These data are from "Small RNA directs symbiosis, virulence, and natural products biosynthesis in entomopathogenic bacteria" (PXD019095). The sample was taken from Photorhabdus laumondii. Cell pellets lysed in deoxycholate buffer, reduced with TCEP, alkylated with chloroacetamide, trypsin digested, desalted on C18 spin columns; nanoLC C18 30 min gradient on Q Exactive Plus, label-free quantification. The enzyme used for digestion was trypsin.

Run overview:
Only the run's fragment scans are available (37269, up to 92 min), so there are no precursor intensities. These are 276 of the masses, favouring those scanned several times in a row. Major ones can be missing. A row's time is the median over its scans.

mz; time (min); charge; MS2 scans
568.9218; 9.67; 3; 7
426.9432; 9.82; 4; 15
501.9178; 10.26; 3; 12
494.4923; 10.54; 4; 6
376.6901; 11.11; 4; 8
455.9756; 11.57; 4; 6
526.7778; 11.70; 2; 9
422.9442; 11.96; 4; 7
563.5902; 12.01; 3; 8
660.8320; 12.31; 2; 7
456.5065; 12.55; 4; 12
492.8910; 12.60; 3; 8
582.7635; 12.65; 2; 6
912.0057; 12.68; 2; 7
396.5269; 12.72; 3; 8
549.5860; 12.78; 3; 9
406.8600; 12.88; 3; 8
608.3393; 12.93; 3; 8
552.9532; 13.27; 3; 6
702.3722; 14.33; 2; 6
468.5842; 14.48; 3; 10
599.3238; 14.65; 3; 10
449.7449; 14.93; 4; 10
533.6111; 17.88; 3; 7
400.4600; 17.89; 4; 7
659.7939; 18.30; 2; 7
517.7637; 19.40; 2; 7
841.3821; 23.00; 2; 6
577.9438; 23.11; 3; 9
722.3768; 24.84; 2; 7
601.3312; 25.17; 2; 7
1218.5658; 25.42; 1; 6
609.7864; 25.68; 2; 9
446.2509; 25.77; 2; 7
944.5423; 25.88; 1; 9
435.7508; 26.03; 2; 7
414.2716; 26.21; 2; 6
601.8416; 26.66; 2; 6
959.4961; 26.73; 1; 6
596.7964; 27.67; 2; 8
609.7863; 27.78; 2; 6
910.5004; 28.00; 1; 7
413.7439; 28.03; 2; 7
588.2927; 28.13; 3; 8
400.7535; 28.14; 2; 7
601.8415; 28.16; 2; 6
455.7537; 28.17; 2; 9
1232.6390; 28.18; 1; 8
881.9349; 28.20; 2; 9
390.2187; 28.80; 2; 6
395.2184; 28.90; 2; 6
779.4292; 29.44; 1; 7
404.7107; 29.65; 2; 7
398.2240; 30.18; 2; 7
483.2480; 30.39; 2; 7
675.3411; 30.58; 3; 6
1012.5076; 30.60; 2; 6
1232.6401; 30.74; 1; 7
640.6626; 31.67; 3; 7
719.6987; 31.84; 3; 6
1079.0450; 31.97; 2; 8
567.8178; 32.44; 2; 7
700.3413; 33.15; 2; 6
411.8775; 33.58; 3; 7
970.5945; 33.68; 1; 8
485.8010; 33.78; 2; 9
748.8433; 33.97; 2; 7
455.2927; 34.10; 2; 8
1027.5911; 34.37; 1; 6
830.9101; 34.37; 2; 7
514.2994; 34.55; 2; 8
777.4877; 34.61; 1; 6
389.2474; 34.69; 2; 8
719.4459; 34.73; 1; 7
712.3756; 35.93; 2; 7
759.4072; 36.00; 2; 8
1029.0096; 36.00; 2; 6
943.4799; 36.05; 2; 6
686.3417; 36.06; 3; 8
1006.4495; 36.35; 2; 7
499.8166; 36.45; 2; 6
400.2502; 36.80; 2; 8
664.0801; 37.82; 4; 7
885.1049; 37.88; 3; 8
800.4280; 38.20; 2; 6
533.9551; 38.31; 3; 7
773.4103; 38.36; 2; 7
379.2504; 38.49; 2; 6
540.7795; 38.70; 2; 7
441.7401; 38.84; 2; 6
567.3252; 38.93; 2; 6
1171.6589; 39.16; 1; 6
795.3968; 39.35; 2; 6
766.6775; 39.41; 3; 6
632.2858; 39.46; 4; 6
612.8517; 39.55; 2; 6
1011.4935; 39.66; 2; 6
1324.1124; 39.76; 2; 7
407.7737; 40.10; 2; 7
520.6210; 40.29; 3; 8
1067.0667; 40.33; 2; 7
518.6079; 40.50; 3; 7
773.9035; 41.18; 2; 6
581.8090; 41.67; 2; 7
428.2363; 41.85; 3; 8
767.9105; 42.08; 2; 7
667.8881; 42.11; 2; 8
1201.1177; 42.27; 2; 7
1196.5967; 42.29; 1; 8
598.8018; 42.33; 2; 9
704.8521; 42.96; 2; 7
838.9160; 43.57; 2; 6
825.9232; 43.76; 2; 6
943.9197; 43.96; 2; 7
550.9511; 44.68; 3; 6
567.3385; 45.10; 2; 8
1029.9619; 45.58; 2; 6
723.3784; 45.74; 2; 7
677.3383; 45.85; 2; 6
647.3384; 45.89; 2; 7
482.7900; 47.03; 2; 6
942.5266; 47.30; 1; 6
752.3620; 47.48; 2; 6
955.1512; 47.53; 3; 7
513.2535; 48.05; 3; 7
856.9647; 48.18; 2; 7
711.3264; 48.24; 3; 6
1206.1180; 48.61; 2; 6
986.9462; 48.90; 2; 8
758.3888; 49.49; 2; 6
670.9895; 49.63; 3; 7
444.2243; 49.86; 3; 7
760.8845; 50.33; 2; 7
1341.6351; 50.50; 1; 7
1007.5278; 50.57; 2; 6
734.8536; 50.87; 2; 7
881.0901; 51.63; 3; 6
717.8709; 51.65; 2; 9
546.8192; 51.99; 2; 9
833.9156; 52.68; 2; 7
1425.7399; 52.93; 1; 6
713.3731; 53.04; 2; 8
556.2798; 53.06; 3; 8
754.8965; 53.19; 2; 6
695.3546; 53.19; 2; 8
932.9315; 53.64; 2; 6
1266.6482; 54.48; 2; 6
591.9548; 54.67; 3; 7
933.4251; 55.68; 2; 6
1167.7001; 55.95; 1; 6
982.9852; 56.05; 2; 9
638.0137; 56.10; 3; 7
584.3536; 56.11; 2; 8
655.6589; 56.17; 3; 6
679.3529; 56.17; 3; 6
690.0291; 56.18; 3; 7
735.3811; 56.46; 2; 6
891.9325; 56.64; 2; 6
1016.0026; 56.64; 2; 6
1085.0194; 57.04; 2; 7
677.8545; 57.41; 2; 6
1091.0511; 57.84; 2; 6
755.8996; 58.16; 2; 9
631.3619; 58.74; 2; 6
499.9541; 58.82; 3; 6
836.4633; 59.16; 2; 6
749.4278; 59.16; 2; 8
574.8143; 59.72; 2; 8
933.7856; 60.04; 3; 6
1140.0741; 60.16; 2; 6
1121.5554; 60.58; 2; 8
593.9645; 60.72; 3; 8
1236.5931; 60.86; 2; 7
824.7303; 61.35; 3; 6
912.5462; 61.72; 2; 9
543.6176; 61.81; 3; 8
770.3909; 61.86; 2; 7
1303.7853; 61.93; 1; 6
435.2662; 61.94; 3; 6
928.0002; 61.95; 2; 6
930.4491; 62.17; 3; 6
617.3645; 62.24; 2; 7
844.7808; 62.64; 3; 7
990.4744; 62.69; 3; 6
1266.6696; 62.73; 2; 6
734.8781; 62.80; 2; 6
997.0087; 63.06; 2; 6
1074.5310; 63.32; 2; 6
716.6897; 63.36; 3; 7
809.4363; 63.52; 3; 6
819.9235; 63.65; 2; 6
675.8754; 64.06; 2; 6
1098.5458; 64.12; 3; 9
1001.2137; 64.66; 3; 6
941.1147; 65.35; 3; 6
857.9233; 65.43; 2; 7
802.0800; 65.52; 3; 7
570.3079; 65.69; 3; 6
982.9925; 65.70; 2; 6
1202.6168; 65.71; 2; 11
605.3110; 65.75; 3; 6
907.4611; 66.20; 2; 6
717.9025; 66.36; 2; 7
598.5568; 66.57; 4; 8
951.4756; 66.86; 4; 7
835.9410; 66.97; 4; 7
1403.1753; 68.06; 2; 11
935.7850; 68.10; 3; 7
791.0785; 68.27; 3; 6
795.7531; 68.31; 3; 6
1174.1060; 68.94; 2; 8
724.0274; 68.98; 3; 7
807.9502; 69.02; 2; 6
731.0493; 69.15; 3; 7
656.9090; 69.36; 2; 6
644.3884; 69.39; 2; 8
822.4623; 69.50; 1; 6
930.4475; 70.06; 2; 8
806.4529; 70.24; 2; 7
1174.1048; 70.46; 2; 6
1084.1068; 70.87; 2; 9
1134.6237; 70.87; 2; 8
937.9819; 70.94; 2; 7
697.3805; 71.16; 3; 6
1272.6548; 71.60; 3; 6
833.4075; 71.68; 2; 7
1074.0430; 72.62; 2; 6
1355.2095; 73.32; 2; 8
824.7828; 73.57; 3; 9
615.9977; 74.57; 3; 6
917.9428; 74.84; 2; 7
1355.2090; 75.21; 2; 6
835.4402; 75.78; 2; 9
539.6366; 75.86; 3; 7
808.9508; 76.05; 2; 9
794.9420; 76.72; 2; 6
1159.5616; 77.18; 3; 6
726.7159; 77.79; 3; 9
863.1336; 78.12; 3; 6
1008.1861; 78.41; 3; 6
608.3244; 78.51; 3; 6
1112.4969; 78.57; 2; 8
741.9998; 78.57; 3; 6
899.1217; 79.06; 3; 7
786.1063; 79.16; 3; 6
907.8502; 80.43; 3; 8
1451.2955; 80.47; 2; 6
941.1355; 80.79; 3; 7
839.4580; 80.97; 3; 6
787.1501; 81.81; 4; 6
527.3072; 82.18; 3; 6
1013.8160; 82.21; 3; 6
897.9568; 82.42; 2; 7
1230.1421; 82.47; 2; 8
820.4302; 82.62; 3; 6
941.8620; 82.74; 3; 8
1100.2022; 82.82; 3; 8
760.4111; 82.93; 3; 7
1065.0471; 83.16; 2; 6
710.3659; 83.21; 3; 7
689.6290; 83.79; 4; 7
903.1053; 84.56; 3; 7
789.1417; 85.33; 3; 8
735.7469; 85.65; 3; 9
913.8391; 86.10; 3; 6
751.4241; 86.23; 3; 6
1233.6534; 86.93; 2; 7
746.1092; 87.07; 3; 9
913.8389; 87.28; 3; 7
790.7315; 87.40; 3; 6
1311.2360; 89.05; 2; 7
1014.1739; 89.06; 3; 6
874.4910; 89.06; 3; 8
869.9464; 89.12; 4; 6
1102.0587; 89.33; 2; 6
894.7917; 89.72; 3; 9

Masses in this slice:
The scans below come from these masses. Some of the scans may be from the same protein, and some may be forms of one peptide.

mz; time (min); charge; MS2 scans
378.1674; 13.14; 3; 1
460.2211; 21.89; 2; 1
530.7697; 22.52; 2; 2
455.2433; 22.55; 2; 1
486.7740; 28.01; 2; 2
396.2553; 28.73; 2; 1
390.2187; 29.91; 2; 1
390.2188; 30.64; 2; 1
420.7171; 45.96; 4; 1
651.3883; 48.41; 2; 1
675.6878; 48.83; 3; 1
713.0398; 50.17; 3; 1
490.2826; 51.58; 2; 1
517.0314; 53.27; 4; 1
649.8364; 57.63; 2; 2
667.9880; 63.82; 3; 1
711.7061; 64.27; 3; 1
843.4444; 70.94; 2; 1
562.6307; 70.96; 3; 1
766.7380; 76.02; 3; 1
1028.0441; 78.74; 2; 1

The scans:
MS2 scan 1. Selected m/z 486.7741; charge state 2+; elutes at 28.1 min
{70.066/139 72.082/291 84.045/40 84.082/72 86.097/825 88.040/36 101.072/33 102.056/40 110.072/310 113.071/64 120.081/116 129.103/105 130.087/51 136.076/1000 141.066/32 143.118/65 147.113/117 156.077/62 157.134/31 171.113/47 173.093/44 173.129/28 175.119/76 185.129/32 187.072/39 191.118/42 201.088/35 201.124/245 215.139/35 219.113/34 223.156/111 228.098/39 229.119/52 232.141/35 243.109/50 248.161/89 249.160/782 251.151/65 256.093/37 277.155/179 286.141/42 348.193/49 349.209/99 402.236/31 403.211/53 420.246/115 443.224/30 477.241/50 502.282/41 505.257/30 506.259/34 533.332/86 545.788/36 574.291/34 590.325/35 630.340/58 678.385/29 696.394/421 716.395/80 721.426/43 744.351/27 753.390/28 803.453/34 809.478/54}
Best hit: YIYLATTK, 99%
Protein: Nucleotidyltransferase (GPY51_03665, A0A6L9JG28)
Ion assignments: 136.076 imm(Y) | 86.097 imm(L/I) | 249.160 a2 | 696.394 y6 | 277.155 b2 | 147.113 y1 | 420.246 y4 | 129.103 y1-18 | 349.209 y3 | 248.161 y2 | 533.332 y5 | 84.082 imm(K-17) | 809.478 y7 | 130.087 y1-17 | 348.193 int(YLA) | 173.093 int(AT) | 185.129 int(LA) | 402.236 y4-18 | 157.134 int(LA-28) | 678.385 y6-18

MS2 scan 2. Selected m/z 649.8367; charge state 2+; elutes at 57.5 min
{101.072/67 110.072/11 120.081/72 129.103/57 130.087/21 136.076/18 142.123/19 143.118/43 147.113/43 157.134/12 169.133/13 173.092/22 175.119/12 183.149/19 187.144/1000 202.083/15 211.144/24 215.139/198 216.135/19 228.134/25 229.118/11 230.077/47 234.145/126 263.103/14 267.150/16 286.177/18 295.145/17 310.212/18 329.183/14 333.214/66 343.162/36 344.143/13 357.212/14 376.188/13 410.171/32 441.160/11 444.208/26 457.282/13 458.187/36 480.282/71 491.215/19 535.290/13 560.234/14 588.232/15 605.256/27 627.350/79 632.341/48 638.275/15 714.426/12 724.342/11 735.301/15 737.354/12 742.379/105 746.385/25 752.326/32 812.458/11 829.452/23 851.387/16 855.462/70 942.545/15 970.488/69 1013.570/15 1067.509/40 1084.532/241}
Best hit: TLNDLDFFVSK, 99%
Protein: Nucleotidyltransferase (GPY51_03665, A0A6L9JG28)
Ion assignments: 187.144 a2 | 1084.532 y9 | 215.139 b2 | 234.145 y2 | 742.379 y6 | 627.350 y5 | 120.081 imm(F) | 480.282 y4 | 855.462 y7 | 970.488 y8 | 333.214 y3 | 129.103 y1-18 | 230.077 int(ND) | 147.113 y1 | 1067.509 y9-17 | 458.187 int(NDLD) | 343.162 int(LND) | 410.171 int(DFF) | 444.208 b4 | 228.134 int(LN) | 130.087 y1-17 | 216.135 y2-18 | 491.215 int(DLDF) | 295.145 int(FF) | 267.150 int(FF-28) | 202.083 int(ND-28) | 263.103 int(DF) | 329.183 b3 | 344.143 int(DLD) | 376.188 int(LDF) | 229.118 int(DL)

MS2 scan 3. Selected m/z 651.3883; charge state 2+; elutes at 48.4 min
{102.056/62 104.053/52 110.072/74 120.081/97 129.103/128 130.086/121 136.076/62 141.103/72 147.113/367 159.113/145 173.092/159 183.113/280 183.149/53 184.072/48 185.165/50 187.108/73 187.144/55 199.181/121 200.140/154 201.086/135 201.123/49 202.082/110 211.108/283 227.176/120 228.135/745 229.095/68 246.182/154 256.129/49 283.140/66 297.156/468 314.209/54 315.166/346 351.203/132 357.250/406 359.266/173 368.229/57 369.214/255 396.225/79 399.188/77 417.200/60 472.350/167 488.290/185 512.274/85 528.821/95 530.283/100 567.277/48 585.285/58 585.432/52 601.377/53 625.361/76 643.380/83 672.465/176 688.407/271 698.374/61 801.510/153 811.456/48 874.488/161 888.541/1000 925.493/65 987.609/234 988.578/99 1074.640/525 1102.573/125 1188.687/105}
Best hit: LNSVSESILLVK, 99%
Protein: Nucleotidyltransferase (GPY51_03665, A0A6L9JG28)
Ion assignments: 888.541 y8 | 228.135 b2 | 1074.640 y10 | 297.156 b3-18 | 147.113 y1 | 315.166 b3 | 211.108 b2-17 | 183.113 int(SI-18) | 987.609 y9 | 672.465 y6 | 359.266 y3 | 472.350 y4 | 246.182 y2 | 200.140 a2 | 801.510 y7 | 159.113 int(SV-28) | 129.103 y1-18 | 130.086 y1-17 | 199.181 int(IL-28) | 227.176 int(IL) | 202.082 int(NS) | 1188.687 y11 | 528.821 y10-18^2+ | 396.225 b4-18 | 187.108 int(SV) | 925.493 b9-18 | 102.056 imm(E) | 417.200 int(SESI) | 314.209 int(SIL) | 585.432 y5 | 201.123 int(SI) | 184.072 int(NS-18)

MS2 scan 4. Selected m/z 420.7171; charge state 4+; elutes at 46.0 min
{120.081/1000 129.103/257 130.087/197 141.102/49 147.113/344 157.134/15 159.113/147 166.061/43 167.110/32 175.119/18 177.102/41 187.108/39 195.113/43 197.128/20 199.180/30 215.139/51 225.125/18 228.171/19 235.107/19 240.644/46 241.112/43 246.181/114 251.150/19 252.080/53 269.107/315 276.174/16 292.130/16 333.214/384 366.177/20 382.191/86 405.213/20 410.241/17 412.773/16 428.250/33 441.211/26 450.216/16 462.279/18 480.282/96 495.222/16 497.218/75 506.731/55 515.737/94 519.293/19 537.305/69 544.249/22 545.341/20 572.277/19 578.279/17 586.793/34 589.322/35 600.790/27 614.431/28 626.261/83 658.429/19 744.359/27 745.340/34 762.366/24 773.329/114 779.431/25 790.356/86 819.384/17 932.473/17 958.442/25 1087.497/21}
Best hit: MHIDEFKELGFSVK, 99%
Protein: DUF469 family protein (GPY51_13920, A0A6L9JTM4)
Ion assignments: 120.081 imm(F) | 333.214 y3 | 147.113 y1 | 269.107 b2 | 129.103 y1-18 | 130.087 y1-17 | 159.113 int(SV-28) | 246.181 y2 | 773.329 b6 | 480.282 y4 | 515.737 b8^2+ | 382.191 b3 | 626.261 b5 | 497.218 b4 | 537.305 y5 | 506.731 b8-18^2+ | 240.644 y4^2+ | 241.112 a2 | 187.108 int(SV) | 745.340 a6 | 428.250 int(KELG) | 167.110 y3^2+ | 600.790 b10^2+ | 779.431 y7 | 366.177 int(HID) | 405.213 int(EFK) | 519.293 y5-18 | 251.150 int(HI) | 572.277 b9^2+ | 235.107 int(FS) | 228.171 y2-18 | 462.279 y4-18 | 276.174 int(FK) | 292.130 int(GFS) | 495.222 int(HIDE)

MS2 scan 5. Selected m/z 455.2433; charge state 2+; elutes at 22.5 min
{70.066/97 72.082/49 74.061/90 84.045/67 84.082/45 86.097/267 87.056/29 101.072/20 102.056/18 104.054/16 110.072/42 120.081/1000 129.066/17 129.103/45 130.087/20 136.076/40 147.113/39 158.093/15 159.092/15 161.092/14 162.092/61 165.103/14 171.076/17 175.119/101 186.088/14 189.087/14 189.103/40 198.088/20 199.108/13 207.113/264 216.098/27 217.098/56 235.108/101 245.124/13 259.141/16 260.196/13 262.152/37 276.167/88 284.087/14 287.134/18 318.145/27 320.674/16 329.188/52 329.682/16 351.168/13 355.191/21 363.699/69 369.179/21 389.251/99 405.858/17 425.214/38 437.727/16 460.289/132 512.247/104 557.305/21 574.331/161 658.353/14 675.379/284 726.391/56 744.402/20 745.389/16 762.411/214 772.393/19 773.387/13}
Best hit: FSTNALTR, 99%
Protein: Bis(5'-nucleosyl)-tetraphosphatase, symmetrical (apaH, Q7N8V9)
Ion assignments: 120.081 imm(F) | 675.379 y6 | 86.097 imm(L/I) | 207.113 a2 | 762.411 y7 | 574.331 y5 | 460.289 y4 | 235.108 b2 | 175.119 y1 | 389.251 y3 | 74.061 imm(T) | 276.167 y2 | 217.098 b2-18 | 329.188 y6-18^2+ | 87.056 imm(N) | 216.098 int(TN) | 318.145 b3-18 | 557.305 y5-17 | 198.088 int(TN-18) | 744.402 y7-18 | 287.134 int(TNA) | 171.076 int(ST-18) | 259.141 y2-17 | 745.389 y7-17 | 329.682 y6-17^2+ | 158.093 y1-17 | 189.087 int(ST) | 658.353 y6-17 | 186.088 int(NA) | 161.092 int(ST-28)

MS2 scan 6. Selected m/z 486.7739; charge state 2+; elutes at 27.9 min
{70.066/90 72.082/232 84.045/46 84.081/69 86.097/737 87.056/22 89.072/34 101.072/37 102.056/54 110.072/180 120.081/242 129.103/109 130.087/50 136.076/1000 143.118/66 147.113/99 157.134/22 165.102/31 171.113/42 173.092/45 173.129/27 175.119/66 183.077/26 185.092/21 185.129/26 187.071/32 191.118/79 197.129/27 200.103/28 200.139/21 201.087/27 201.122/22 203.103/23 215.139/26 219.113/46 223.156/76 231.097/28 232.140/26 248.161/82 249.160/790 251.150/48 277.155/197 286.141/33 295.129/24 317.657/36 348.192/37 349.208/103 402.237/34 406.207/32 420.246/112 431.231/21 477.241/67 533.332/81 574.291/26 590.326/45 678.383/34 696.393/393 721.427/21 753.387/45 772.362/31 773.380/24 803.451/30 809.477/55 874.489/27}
Same precursor as scan 1 and at about the same time. Shared peaks include that scan's b2, y1, y2, y3, y4, y5, y6 and y7.
Best hit: YIYLATTK, 99%
Protein: Nucleotidyltransferase (GPY51_03665, A0A6L9JG28)
Ion assignments: 136.076 imm(Y) | 249.160 a2 | 86.097 imm(L/I) | 696.393 y6 | 277.155 b2 | 420.246 y4 | 129.103 y1-18 | 349.208 y3 | 147.113 y1 | 248.161 y2 | 533.332 y5 | 84.081 imm(K-17) | 809.477 y7 | 130.087 y1-17 | 173.092 int(AT) | 348.192 int(YLA) | 678.383 y6-18 | 402.237 y4-18 | 185.129 int(LA) | 203.103 int(TT) | 157.134 int(LA-28) | 185.092 int(TT-18)

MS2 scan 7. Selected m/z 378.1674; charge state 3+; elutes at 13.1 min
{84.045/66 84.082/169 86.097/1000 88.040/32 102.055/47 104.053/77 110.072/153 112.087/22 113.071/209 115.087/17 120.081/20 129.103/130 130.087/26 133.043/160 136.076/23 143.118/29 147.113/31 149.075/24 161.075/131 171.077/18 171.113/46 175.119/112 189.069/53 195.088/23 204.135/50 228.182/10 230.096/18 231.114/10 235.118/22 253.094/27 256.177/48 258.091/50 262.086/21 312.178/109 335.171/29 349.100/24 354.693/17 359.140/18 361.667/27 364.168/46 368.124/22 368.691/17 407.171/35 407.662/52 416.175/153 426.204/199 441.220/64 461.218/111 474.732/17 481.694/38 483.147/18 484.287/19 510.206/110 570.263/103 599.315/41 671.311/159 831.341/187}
Best hit: IGMC[Carbamidomethyl]TEEHR, 99%
Protein: DUF469 family protein (GPY51_13920, A0A6L9JTM4)
Ion assignments: 86.097 imm(L/I) | 831.341 y6 | 133.043 imm(C(cam)) | 671.311 y5 | 110.072 imm(H) | 416.175 y6^2+ | 161.075 int(GM-28) | 175.119 y1 | 510.206 y8^2+ | 312.178 y2 | 570.263 y4 | 104.053 imm(M) | 84.045 imm(E-18) | 441.220 y3 | 189.069 int(GM) | 407.662 y6-17^2+ | 102.055 imm(E) | 171.113 b2 | 481.694 y7^2+ | 407.171 y6-18^2+ | 143.118 a2 | 349.100 int(GMC[Carbamidomethyl]) | 112.087 imm(R-17) | 262.086 int(C[Carbamidomethyl]T)

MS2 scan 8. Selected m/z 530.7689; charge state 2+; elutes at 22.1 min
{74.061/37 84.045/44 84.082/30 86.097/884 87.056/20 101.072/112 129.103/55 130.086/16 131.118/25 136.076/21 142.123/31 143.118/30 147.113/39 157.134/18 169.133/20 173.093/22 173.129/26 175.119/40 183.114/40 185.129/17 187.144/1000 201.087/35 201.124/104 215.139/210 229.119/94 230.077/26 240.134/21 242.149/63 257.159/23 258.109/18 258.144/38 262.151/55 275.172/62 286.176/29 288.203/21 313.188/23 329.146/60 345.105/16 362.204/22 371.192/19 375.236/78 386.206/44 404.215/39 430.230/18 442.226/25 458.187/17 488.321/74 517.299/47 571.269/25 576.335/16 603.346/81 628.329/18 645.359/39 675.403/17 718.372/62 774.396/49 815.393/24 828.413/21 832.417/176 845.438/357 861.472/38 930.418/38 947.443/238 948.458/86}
Best hit: IDNDDIISR, 99%
Protein: Nucleotidyltransferase (GPY51_03665, A0A6L9JG28)
Ion assignments: 86.097 imm(L/I) | 947.443 y8 | 832.417 y7 | 201.124 a2 | 229.119 b2 | 948.458 y8 isotope | 603.346 y5 | 375.236 y3 | 488.321 y4 | 718.372 y6 | 262.151 y2 | 175.119 y1 | 930.418 y8-17 | 815.393 y7-17 | 87.056 imm(N) | 458.187 b4 | 345.105 int(DND)
Likely co-fragmented peptide: LSGEVTISGAK (2+, m/z 531.30): 147.113 y1 | 258.144 b3 | 275.172 y3 | 362.204 y4 | 576.335 y6 | 675.403 y7 | 861.472 y9

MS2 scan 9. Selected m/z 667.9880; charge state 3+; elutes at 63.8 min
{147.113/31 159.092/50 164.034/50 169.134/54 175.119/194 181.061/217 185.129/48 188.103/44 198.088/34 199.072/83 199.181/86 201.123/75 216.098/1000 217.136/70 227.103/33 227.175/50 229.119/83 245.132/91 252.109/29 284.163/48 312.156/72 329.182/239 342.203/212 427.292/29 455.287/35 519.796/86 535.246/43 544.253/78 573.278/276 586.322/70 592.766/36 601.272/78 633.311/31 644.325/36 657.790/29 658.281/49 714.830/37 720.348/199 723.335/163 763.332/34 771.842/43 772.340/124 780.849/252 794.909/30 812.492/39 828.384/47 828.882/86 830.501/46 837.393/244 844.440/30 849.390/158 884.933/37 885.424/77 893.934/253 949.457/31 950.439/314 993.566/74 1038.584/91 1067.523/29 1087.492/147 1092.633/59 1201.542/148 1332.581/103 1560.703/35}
Best hit: SQLIDIMNHTEFPWDR, 99%
Protein: Nucleotidyltransferase (GPY51_03665, A0A6L9JG28)
Ion assignments: 216.098 b2 | 950.439 y7 | 573.278 y4 | 893.934 y14^2+ | 780.849 y12^2+ | 837.393 y13^2+ | 329.182 b3 | 342.203 int(LID) | 720.348 y5 | 175.119 y1 | 723.335 y11^2+ | 849.390 y6 | 1201.542 y9 | 1087.492 y8 | 772.340 y12-17^2+ | 1332.581 y10 | 245.132 int(IM) | 828.882 y13-17^2+ | 199.181 int(LI-28) | 199.072 b2-17 | 229.119 int(ID) | 601.272 y9^2+ | 544.253 y8^2+ | 885.424 y14-17^2+ | 201.123 int(ID-28) | 312.156 b3-17 | 217.136 int(IM-28) | 227.175 int(LI) | 159.092 imm(W) | 658.281 y10-17^2+ | 828.384 y13-18^2+ | 188.103 a2 | 771.842 y12-18^2+ | 535.246 y8-18^2+ | 714.830 y11-17^2+ | 884.933 y14-18^2+ | 592.766 y9-17^2+ | 1560.703 y12 | 455.287 int(LIDI) | 198.088 b2-18 | 949.457 y15-17^2+ | 657.790 y10-18^2+ | 252.109 int(NH)

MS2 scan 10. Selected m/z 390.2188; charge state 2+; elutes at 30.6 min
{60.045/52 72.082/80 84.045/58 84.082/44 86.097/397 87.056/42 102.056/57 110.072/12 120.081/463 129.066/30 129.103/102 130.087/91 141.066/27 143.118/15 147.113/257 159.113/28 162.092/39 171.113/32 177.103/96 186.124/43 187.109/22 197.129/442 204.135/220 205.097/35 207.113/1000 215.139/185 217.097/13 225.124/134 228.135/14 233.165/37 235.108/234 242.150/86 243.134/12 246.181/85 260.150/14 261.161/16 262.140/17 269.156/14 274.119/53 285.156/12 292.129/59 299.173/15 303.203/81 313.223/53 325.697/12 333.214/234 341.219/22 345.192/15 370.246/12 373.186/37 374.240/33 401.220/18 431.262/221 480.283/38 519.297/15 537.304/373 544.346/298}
Compared with scan 4, the neutral mass is about 900.42 Da lighter. Shared peaks include that scan's y1, y2, y3, y4 and y5.
Best hit: ELGFSVK, 99%
Protein: DUF469 family protein (GPY51_13920, A0A6L9JTM4)
Ion assignments: 120.081 imm(F) | 86.097 imm(L/I) | 537.304 y5 | 147.113 y1 | 333.214 y3 | 215.139 a2 | 225.124 b2-18 | 129.103 y1-18 | 177.103 int(GF-28) | 130.087 y1-17 | 246.181 y2 | 72.082 imm(V) | 292.129 int(GFS) | 84.045 imm(E-18) | 102.056 a1 | 274.119 int(GFS-18) | 60.045 imm(S) | 84.082 imm(K-17) | 480.283 y4 | 205.097 int(GF) | 171.113 int(LG) | 159.113 int(SV-28) | 187.109 int(SV) | 143.118 int(LG-28) | 519.297 y5-18 | 260.150 y5-18^2+ | 269.156 y5^2+ | 325.697 y6^2+ | 243.134 b2
Likely co-fragmented peptide: SFLGAVGK (2+, m/z 389.73): 204.135 y2 | 235.108 b2 | 303.203 y3 | 374.240 y4 | 431.262 y5 | 544.346 y6

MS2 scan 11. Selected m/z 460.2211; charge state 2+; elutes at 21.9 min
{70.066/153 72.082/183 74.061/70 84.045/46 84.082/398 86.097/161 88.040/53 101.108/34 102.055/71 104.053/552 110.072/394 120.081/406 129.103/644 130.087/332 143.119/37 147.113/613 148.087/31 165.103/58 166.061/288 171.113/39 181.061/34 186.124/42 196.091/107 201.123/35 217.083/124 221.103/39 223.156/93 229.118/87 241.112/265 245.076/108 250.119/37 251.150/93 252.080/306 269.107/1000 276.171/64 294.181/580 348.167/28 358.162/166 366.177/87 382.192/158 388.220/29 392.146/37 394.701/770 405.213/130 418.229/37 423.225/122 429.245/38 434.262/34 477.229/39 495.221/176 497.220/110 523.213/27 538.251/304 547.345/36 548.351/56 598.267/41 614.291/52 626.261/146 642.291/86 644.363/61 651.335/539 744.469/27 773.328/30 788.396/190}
Relative to scan 4, this peptide measures about 760.41 Da lighter. Shared peaks include scan 4's b2, b3, b4, b5, b6 and y1.
Best hit: MHIDEFK, 99%
Protein: DUF469 family protein (GPY51_13920, A0A6L9JTM4)
Ion assignments: 269.107 b2 | 394.701 y6^2+ | 129.103 y1-18 | 147.113 y1 | 294.181 y2 | 104.053 imm(M) | 651.335 y5 | 120.081 imm(F) | 84.082 imm(K-17) | 110.072 imm(H) | 130.087 y1-17 | 538.251 y4 | 241.112 a2 | 788.396 y6 | 495.221 int(HIDE) | 358.162 int(IDE) | 86.097 imm(L/I) | 382.192 b3 | 626.261 b5 | 405.213 y3-18 | 217.083 int(DE-28) | 423.225 y3 | 497.220 b4 | 245.076 int(DE) | 223.156 int(HI-28) | 251.150 int(HI) | 229.118 int(ID) | 366.177 int(HID) | 102.055 imm(E) | 276.171 y2-18 | 88.040 imm(D) | 84.045 imm(E-18) | 598.267 a5 | 392.146 int(DEF) | 201.123 int(ID-28) | 101.108 imm(K) | 773.328 b6

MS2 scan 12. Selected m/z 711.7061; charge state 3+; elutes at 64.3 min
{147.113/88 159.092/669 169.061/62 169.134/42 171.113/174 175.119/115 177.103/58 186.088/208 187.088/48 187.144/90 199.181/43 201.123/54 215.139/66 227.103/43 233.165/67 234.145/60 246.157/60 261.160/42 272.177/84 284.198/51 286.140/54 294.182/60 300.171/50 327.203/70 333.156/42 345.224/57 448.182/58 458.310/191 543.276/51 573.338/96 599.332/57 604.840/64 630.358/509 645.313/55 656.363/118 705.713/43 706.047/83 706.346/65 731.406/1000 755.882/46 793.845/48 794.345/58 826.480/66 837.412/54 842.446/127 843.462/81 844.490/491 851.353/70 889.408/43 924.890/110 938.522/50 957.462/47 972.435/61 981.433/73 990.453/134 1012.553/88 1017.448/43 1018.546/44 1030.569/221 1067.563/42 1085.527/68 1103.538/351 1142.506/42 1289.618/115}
Best hit: ANFDPTKDTLWLTGDLVAR, 99%
Protein: Bis(5'-nucleosyl)-tetraphosphatase, symmetrical (apaH, Q7N8V9)
Ion assignments: 731.406 y7 | 159.092 imm(W) | 630.358 y6 | 844.490 y8 | 1103.538 b10 | 1030.569 y9 | 186.088 b2 | 458.310 y4 | 171.113 int(VA) | 990.453 b9 | 656.363 int(PTKDTL) | 1289.618 b11 | 175.119 y1 | 573.338 y5 | 187.144 int(TL-28) | 1012.553 y9-18 | 272.177 int(LW-28) | 843.462 y15^2+ | 327.203 int(PTK) | 1085.527 b10-18 | 215.139 int(TL) | 826.480 y8-18 | 169.061 b2-17 | 972.435 b9-18 | 246.157 y2 | 448.182 b4 | 345.224 y3 | 645.313 b11^2+ | 286.140 int(GDL) | 543.276 int(PTKDT) | 284.198 int(LVA) | 300.171 int(LW) | 187.088 b2 isotope | 889.408 b8 | 333.156 b3

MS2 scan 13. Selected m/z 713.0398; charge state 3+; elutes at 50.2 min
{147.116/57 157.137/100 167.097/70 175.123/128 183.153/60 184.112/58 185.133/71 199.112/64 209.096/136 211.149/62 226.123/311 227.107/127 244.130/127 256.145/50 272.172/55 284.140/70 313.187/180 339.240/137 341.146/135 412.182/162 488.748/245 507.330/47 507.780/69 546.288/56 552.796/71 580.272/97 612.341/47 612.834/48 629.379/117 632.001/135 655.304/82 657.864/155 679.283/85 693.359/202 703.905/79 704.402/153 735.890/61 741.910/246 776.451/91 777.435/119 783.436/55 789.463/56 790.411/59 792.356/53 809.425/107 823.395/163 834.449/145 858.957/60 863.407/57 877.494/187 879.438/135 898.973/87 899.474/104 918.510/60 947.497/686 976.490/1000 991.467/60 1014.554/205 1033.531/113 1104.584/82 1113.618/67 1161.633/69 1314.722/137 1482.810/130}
Best hit: DKPENAPAPLKPWFELER, 99%
Protein: Bis(5'-nucleosyl)-tetraphosphatase, symmetrical (apaH, Q7N8V9)
Ion assignments: 976.490 y7 | 947.497 y16^2+ | 741.910 y12^2+ | 488.748 y7^2+ | 693.359 y5 | 313.187 a3 | 823.395 b8 | 412.182 int(PENA) | 657.864 y10^2+ | 834.449 y14^2+ | 339.240 int(PLK) | 1314.722 y10 | 209.096 int(PE-18) | 341.146 int(PEN) | 879.438 y6 | 632.001 y16^3+ | 1482.810 y12 | 244.130 b2 | 227.107 int(PE) | 777.435 y13^2+ | 1033.531 b10 | 899.474 y15^2+ isotope | 580.272 int(PENAPA) | 898.973 y15^2+ | 1104.584 y8 | 655.304 b6 | 552.796 y8^2+ | 284.140 int(PW) | 1161.633 b11 | 199.112 int(PE-28) | 211.149 int(PL) | 183.153 int(PL-28) | 546.288 y4 | 256.145 int(PW-28) | 507.330 int(PAPLK)

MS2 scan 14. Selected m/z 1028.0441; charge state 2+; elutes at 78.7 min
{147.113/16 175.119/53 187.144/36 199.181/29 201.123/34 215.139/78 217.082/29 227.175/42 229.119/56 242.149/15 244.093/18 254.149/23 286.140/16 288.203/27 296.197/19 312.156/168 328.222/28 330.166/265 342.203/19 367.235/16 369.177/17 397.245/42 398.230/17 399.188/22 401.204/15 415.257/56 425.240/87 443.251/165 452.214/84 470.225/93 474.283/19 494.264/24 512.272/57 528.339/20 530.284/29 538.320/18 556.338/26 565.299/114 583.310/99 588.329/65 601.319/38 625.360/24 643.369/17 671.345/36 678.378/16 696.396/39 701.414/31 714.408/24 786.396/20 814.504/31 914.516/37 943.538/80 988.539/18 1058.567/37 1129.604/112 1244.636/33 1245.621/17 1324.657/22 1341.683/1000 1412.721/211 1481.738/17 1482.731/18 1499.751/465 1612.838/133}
Best hit: IDTLLSAPDADELINWLR, 99%
Protein: Bis(5'-nucleosyl)-tetraphosphatase, symmetrical (apaH, Q7N8V9)
Ion assignments: 1341.683 y11 | 1499.751 y13 | 330.166 b3 | 1412.721 y12 | 312.156 b3-18 | 443.251 b4 | 1612.838 y14 | 565.299 y9^2+ | 1129.604 y9 | 425.240 b4-18 | 943.538 y7 | 215.139 int(TL) | 588.329 y4 | 229.119 b2 | 415.257 a4 | 175.119 y1 | 227.175 int(LL) | 696.396 b7-18 | 1058.567 y8 | 671.345 y11^2+ | 187.144 int(TL-28) | 201.123 a2 | 1244.636 y10 | 814.504 y6 | 701.414 y5 | 217.082 int(DT) | 199.181 int(LL-28) | 328.222 int(TLL) | 288.203 y2 | 556.338 b5 | 714.408 b7 | 625.360 b6-18 | 1324.657 y11-17 | 528.339 a5 | 474.283 y3 | 538.320 b5-18 | 1482.731 y13-17 | 1245.621 y10 isotope | 1481.738 y13-18 | 643.369 b6

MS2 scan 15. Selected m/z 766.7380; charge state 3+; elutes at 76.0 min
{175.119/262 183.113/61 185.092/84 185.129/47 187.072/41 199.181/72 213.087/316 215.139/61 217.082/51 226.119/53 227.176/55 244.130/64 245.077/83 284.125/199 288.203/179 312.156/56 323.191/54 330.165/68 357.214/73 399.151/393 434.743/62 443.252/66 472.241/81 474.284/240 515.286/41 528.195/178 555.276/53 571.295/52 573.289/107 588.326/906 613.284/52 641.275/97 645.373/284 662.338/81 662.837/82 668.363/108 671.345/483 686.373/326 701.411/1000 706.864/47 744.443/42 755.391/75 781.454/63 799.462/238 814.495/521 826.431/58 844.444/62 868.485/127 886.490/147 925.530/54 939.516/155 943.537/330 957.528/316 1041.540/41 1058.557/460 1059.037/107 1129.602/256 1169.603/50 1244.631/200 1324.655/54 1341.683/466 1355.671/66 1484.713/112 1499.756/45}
Against scan 14, this peptide measures about 243.12 Da heavier. Recurring here: scan 14's y6, y7, y8, y9, y10, y11, y11^2+ and y13. Shifted by that mass: scan 14's b2 to 472.241 (b4 here), b3 to 573.289 (b5 here), b4 to 686.373 (b6 here), b5 to 799.462 (b7 here), b6 to 886.490 (b8 here).
Best hit: DKIDTLLSAPDADELINWLR, 99%
Protein: Bis(5'-nucleosyl)-tetraphosphatase, symmetrical (apaH, Q7N8V9)
Ion assignments: 701.411 y5 | 588.326 y4 | 814.495 y6 | 671.345 y11^2+ | 1341.683 y11 | 1058.557 y8 | 399.151 int(PDAD) | 943.537 y7 | 686.373 b6 | 957.528 b9 | 213.087 int(PD) | 175.119 y1 | 1129.602 y9 | 474.284 y3 | 799.462 b7 | 1244.631 y10 | 284.125 int(APD) | 288.203 y2 | 528.195 int(PDADE) | 939.516 b9-18 | 886.490 b8 | 868.485 b8-18 | 1484.713 b14 | 668.363 b6-18 | 573.289 b5 | 641.275 int(PDADEL) | 185.092 int(PD-28) | 245.077 int(DE) | 662.837 y11-17^2+ | 662.338 y11-18^2+ | 472.241 b4 | 357.214 b3 | 199.181 int(LL-28) | 330.165 int(IDT) | 443.252 int(IDTL) | 1355.671 b13 | 244.130 b2 | 781.454 b7-18 | 434.743 b8-18^2+ | 215.139 int(TL) | 312.156 int(IDT-18) | 227.176 int(LL) | 1324.655 y11-17 | 925.530 y7-18 | 555.276 b5-18 | 226.119 b2-18 | 571.295 y4-17 | 217.082 int(DT) | 1169.603 b11 | 706.864 y12^2+ | 1499.756 y13 | 1041.540 y8-17 | 187.072 int(DA)

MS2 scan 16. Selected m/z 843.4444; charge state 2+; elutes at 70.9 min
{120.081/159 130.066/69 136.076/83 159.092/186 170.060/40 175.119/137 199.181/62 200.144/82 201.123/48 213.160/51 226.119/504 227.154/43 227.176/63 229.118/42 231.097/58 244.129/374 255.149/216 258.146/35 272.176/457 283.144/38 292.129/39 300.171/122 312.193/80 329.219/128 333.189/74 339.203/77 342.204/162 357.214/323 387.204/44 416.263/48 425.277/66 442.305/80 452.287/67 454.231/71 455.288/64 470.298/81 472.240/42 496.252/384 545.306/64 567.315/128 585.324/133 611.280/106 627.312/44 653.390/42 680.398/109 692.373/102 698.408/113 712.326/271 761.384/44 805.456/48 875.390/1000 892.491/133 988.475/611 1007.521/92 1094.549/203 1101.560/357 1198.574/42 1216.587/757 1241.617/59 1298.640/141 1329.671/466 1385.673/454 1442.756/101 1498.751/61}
Best hit: GSVLLDLIYTDYGTR, 99%
Protein: Nucleotidyltransferase (GPY51_03665, A0A6L9JG28)
Ion assignments: 875.390 y7 | 1216.587 y10 | 988.475 y8 | 226.119 b3-18 | 1329.671 y11 | 496.252 y4 | 244.129 b3 | 1101.560 y9 | 357.214 b4 | 712.326 y6 | 342.204 int(LLD) | 175.119 y1 | 585.324 b6 | 567.315 b6-18 | 329.219 a4 | 698.408 b7 | 680.398 b7-18 | 611.280 y5 | 1442.756 y12 | 136.076 imm(Y) | 470.298 b5 | 442.305 a5 | 339.203 b4-18 | 333.189 y3 | 452.287 b5-18 | 455.288 int(LLDL) | 227.176 int(LL) | 199.181 int(LL-28) | 213.160 int(VL) | 201.123 int(LD-28) | 229.118 int(LD) | 1198.574 y10-18

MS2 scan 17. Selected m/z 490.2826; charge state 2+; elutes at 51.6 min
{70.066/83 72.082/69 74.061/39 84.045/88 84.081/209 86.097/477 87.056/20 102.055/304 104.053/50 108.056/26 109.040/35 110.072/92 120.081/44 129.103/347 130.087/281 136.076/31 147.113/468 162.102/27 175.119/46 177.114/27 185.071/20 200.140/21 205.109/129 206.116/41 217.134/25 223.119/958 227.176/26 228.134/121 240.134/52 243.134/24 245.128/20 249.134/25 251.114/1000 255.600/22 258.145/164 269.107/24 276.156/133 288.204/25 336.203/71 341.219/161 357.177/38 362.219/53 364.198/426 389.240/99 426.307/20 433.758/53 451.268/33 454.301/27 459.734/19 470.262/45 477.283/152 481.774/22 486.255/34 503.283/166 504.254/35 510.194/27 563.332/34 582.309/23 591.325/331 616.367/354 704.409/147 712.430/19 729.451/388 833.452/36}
Best hit: YSILNNKK, 98%
Protein: Nucleotidyltransferase (GPY51_03665, A0A6L9JG28)
Ion assignments: 86.097 imm(L/I) | 147.113 y1 | 364.198 b3 | 729.451 y6 | 616.367 y5 | 129.103 y1-18 | 591.325 b5 | 130.087 y1-17 | 84.081 imm(K-17) | 503.283 y4 | 341.219 int(ILN) | 477.283 b4 | 389.240 y3 | 336.203 a3 | 833.452 b7 | 486.255 y4-17 | 136.076 imm(Y) | 481.774 p-17^2+ | 87.056 imm(N) | 712.430 y6-17

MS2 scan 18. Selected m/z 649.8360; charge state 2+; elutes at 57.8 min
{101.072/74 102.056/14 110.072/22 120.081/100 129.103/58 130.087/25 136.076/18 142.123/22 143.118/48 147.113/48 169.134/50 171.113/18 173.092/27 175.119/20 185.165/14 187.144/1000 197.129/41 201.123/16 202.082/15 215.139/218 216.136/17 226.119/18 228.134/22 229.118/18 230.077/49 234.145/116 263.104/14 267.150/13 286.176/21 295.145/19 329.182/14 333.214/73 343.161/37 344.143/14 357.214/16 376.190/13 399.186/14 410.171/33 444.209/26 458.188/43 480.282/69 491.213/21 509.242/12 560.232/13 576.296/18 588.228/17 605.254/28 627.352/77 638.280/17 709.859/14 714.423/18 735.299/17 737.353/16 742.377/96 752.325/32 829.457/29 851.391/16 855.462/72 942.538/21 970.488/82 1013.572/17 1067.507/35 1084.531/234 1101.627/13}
Same precursor as scan 2 and at about the same time. Shared peaks include that scan's y2, y3, y4, y5, y6, y7, y8 and y9.
Best hit: TLNDLDFFVSK, 99%
Protein: Nucleotidyltransferase (GPY51_03665, A0A6L9JG28)
Ion assignments: 187.144 a2 | 1084.531 y9 | 215.139 b2 | 234.145 y2 | 120.081 imm(F) | 742.377 y6 | 970.488 y8 | 627.352 y5 | 333.214 y3 | 855.462 y7 | 480.282 y4 | 129.103 y1-18 | 230.077 int(ND) | 147.113 y1 | 458.188 int(NDLD) | 197.129 b2-18 | 343.161 int(LND) | 1067.507 y9-17 | 410.171 int(DFF) | 444.209 b4 | 130.087 y1-17 | 228.134 int(LN) | 491.213 int(DLDF) | 295.145 int(FF) | 229.118 int(DL) | 216.136 y2-18 | 201.123 int(DL-28) | 202.082 int(ND-28) | 344.143 int(DLD) | 263.104 int(DF) | 329.182 b3 | 267.150 int(FF-28) | 376.190 int(LDF) | 509.242 int(DFFV)

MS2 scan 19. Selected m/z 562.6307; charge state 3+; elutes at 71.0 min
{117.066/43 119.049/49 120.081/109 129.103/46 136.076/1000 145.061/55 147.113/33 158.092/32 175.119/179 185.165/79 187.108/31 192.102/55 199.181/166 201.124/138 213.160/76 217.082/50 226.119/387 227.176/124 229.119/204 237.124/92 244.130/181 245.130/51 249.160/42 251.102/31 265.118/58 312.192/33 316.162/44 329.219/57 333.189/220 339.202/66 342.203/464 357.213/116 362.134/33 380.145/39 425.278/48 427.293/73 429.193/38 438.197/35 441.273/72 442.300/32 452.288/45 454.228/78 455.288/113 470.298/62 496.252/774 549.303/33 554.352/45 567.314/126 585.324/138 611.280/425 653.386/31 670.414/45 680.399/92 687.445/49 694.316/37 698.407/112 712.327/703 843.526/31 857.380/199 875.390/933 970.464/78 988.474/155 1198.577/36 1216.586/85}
Same neutral mass as scan 16, at another charge and at about the same time. Shared peaks include scan 16's y1, y3, y4, y5, y6, y7, y8 and y10.
Best hit: GSVLLDLIYTDYGTR, 99%
Protein: Nucleotidyltransferase (GPY51_03665, A0A6L9JG28)
Ion assignments: 136.076 imm(Y) | 875.390 y7 | 496.252 y4 | 712.327 y6 | 342.203 int(LLD) | 611.280 y5 | 226.119 b3-18 | 333.189 y3 | 229.119 int(LD) | 857.380 y7-18 | 244.130 b3 | 175.119 y1 | 199.181 int(LL-28) | 988.474 y8 | 585.324 b6 | 201.124 int(LD-28) | 567.314 b6-18 | 227.176 int(LL) | 357.213 b4 | 455.288 int(LLDL) | 698.407 b7 | 237.124 int(YT-28) | 680.399 b7-18 | 1216.586 y10 | 185.165 int(VL-28) | 970.464 y8-18 | 213.160 int(VL) | 441.273 int(VLLD) | 339.202 b4-18 | 470.298 b5 | 265.118 int(YT) | 329.219 a4 | 145.061 b2 | 245.130 b3 isotope | 217.082 int(TD) | 452.288 b5-18 | 670.414 a7 | 316.162 y3-17 | 117.066 a2 | 380.145 int(YTD) | 429.193 y7-18^2+ | 694.316 y6-18 | 1198.577 y10-18 | 438.197 y7^2+ | 362.134 int(YTD-18) | 442.300 a5 | 158.092 y1-17 | 187.108 int(SV)

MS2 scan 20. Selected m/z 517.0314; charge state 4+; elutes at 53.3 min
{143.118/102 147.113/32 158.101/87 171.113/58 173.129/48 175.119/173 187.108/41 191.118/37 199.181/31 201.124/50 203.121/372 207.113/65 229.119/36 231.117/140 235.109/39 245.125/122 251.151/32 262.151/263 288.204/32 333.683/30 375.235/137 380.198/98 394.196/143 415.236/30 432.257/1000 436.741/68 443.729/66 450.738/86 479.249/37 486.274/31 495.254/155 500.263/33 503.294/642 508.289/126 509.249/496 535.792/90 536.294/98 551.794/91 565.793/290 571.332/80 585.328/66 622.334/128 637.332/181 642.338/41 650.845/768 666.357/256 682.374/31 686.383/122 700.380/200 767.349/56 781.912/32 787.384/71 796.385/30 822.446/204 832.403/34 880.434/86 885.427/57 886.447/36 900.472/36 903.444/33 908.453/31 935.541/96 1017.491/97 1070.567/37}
Best hit: MVLGNHDLHLLGVYAGISR, 99%
Protein: Bis(5'-nucleosyl)-tetraphosphatase, symmetrical (apaH, Q7N8V9)
Ion assignments: 432.257 y4 | 650.845 b12^2+ | 503.294 y5 | 509.249 b9^2+ | 203.121 a2 | 565.793 b10^2+ | 262.151 y2 | 666.357 y6 | 822.446 y8 | 700.380 b13^2+ | 175.119 y1 | 231.117 b2 | 375.235 y3 | 622.334 b11^2+ | 245.125 y2-17 | 143.118 int(LG-28) | 1017.491 b9 | 880.434 b8 | 207.113 int(YA-28) | 171.113 int(LG) | 767.349 b7 | 201.124 int(IS) | 173.129 int(IS-28) | 642.338 b12-17^2+ | 235.109 int(YA) | 229.119 int(DL) | 251.151 int(LH) | 781.912 b14^2+ | 333.683 y6^2+

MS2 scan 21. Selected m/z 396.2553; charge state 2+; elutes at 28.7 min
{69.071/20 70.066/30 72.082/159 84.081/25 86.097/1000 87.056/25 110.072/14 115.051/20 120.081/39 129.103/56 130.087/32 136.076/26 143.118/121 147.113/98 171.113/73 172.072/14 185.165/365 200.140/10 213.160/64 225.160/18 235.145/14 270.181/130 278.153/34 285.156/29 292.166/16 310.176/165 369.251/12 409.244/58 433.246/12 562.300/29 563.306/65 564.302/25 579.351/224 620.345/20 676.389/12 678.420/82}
Best hit: IVGIVYK, 99%
Protein: Nucleotidyltransferase (GPY51_03665, A0A6L9JG28)
Ion assignments: 86.097 imm(L/I) | 185.165 a2 | 579.351 y5 | 310.176 y2 | 72.082 imm(V) | 270.181 b3 | 143.118 int(GI-28) | 147.113 y1 | 678.420 y6 | 171.113 int(GI) | 213.160 b2 | 409.244 y3 | 129.103 y1-18 | 130.087 y1-17 | 136.076 imm(Y) | 84.081 imm(K-17) | 292.166 y2-18 | 433.246 int(GIVY) | 369.251 int(VGIV)

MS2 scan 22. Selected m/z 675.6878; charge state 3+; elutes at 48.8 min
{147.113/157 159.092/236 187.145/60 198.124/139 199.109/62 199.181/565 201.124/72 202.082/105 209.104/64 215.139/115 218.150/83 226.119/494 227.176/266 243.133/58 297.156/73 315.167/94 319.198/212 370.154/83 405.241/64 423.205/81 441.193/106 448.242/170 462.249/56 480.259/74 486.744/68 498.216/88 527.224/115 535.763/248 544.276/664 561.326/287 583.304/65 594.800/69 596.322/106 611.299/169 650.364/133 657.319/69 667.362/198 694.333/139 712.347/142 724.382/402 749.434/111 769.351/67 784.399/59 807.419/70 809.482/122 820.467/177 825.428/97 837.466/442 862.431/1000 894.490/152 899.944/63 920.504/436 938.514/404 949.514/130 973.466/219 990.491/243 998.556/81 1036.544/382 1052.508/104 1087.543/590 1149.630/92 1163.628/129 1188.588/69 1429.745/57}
Best hit: LLMTHAGITPQWDLETAK, 99%
Protein: Bis(5'-nucleosyl)-tetraphosphatase, symmetrical (apaH, Q7N8V9)
Ion assignments: 862.431 y7 | 544.276 y9^2+ | 1087.543 y9 | 199.181 a2 | 226.119 int(PQ) | 837.466 b8 | 920.504 b9-18 | 938.514 b9 | 724.382 b7 | 561.326 y5 | 227.176 b2 | 535.763 y9-17^2+ | 990.491 y8 | 159.092 imm(W) | 973.466 y8-17 | 319.198 y3 | 667.362 b6 | 448.242 y4 | 147.113 y1 | 198.124 int(PQ-28) | 1163.628 b11 | 809.482 a8 | 215.139 int(IT) | 527.224 int(PQWD) | 596.322 b5 | 441.193 int(MTHA) | 370.154 int(MTH) | 218.150 y2 | 423.205 y7-17^2+ | 201.124 y2-17 | 594.800 y10^2+ | 1188.588 y10 | 486.744 y8-18^2+ | 769.351 int(PQWDLE) | 209.104 int(HA) | 899.944 y16^2+ | 199.109 int(TP) | 187.145 int(IT-28) | 243.133 int(LE) | 1429.745 y13
Likely co-fragmented peptide: NSLSEAVQFSLR (2+, m/z 675.85): 202.082 b2 | 315.167 b3 | 650.364 y5 | 749.434 y6 | 820.467 y7 | 949.514 y8 | 1036.544 y9 | 1149.630 y10

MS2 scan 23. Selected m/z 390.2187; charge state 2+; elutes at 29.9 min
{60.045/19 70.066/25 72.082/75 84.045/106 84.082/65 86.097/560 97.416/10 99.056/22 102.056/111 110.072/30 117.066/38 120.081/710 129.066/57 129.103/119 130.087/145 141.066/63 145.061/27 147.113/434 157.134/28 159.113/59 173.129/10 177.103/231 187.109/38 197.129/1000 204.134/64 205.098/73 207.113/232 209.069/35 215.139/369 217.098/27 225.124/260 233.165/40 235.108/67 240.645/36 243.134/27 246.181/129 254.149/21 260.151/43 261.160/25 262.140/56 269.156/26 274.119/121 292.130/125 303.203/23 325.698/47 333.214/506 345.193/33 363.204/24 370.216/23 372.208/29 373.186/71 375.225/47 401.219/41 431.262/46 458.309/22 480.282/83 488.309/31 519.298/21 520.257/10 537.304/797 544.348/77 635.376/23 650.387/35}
The same precursor as scan 10. Recurring here: scan 10's b2, y1, y2, y3, y4, y5, y5^2+ and y6^2+.
Best hit: ELGFSVK, 99%
Protein: DUF469 family protein (GPY51_13920, A0A6L9JTM4)
Ion assignments: 537.304 y5 | 120.081 imm(F) | 86.097 imm(L/I) | 333.214 y3 | 147.113 y1 | 215.139 a2 | 225.124 b2-18 | 207.113 int(FS-28) | 177.103 int(GF-28) | 130.087 y1-17 | 246.181 y2 | 129.103 y1-18 | 102.056 a1 | 84.045 imm(E-18) | 480.282 y4 | 72.082 imm(V) | 205.098 int(GF) | 235.108 int(FS) | 84.082 imm(K-17) | 159.113 int(SV-28) | 325.698 y6^2+ | 260.151 y5-18^2+ | 187.109 int(SV) | 240.645 y4^2+ | 650.387 y6 | 217.098 int(FS-18) | 243.134 b2 | 269.156 y5^2+ | 519.298 y5-18 | 60.045 imm(S)
Likely co-fragmented peptide: GSFLIDK (2+, m/z 390.22): 145.061 b2 | 262.140 y2 | 292.130 b3 | 375.225 y3 | 488.309 y4 | 635.376 y5

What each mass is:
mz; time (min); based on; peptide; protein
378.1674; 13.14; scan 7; IGMC[Carbamidomethyl]TEEHR; DUF469 family protein (A0A6L9JTM4)
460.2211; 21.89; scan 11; MHIDEFK; DUF469 family protein (A0A6L9JTM4)
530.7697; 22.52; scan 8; IDNDDIISR; Nucleotidyltransferase (A0A6L9JG28)
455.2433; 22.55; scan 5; FSTNALTR; apaH
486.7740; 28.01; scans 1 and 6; YIYLATTK; Nucleotidyltransferase (A0A6L9JG28)
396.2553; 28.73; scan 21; IVGIVYK; Nucleotidyltransferase (A0A6L9JG28)
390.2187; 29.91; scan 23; ELGFSVK; DUF469 family protein (A0A6L9JTM4)
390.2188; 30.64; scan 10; ELGFSVK; DUF469 family protein (A0A6L9JTM4)
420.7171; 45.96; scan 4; MHIDEFKELGFSVK; DUF469 family protein (A0A6L9JTM4)
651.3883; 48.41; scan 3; LNSVSESILLVK; Nucleotidyltransferase (A0A6L9JG28)
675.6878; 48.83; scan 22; LLMTHAGITPQWDLETAK; apaH
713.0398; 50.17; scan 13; DKPENAPAPLKPWFELER; apaH
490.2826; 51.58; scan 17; YSILNNKK; Nucleotidyltransferase (A0A6L9JG28)
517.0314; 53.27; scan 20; MVLGNHDLHLLGVYAGISR; apaH
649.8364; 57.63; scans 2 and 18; TLNDLDFFVSK; Nucleotidyltransferase (A0A6L9JG28)
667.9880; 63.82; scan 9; SQLIDIMNHTEFPWDR; Nucleotidyltransferase (A0A6L9JG28)
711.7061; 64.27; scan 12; ANFDPTKDTLWLTGDLVAR; apaH
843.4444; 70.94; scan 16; GSVLLDLIYTDYGTR; Nucleotidyltransferase (A0A6L9JG28)
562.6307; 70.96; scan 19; GSVLLDLIYTDYGTR; Nucleotidyltransferase (A0A6L9JG28)
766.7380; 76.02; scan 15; DKIDTLLSAPDADELINWLR; apaH
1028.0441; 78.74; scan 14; IDTLLSAPDADELINWLR; apaH

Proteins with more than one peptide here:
- Scans 1, 2, 3, 6, 8, 9, 16, 17, 18, 19 and 21: 8 peptides of Nucleotidyltransferase (GPY51_03665, A0A6L9JG28). These scans cover residues 28-43, 53-59, 80-87, 115-140, 224-231, 281-289 and 344-355 of its 355 residues.
- Scans 4, 7, 10, 11 and 23: 4 peptides of DUF469 family protein (GPY51_13920, A0A6L9JTM4). These scans cover residues 13-26 and 74-82 of its 108 residues.
- Scans 5, 12, 13, 14, 15, 20 and 22: 7 peptides of Bis(5'-nucleosyl)-tetraphosphatase, symmetrical (apaH, Q7N8V9). These scans cover residues 23-41, 61-79, 84-103, 116-133, 175-182 and 198-215 of its 275 residues.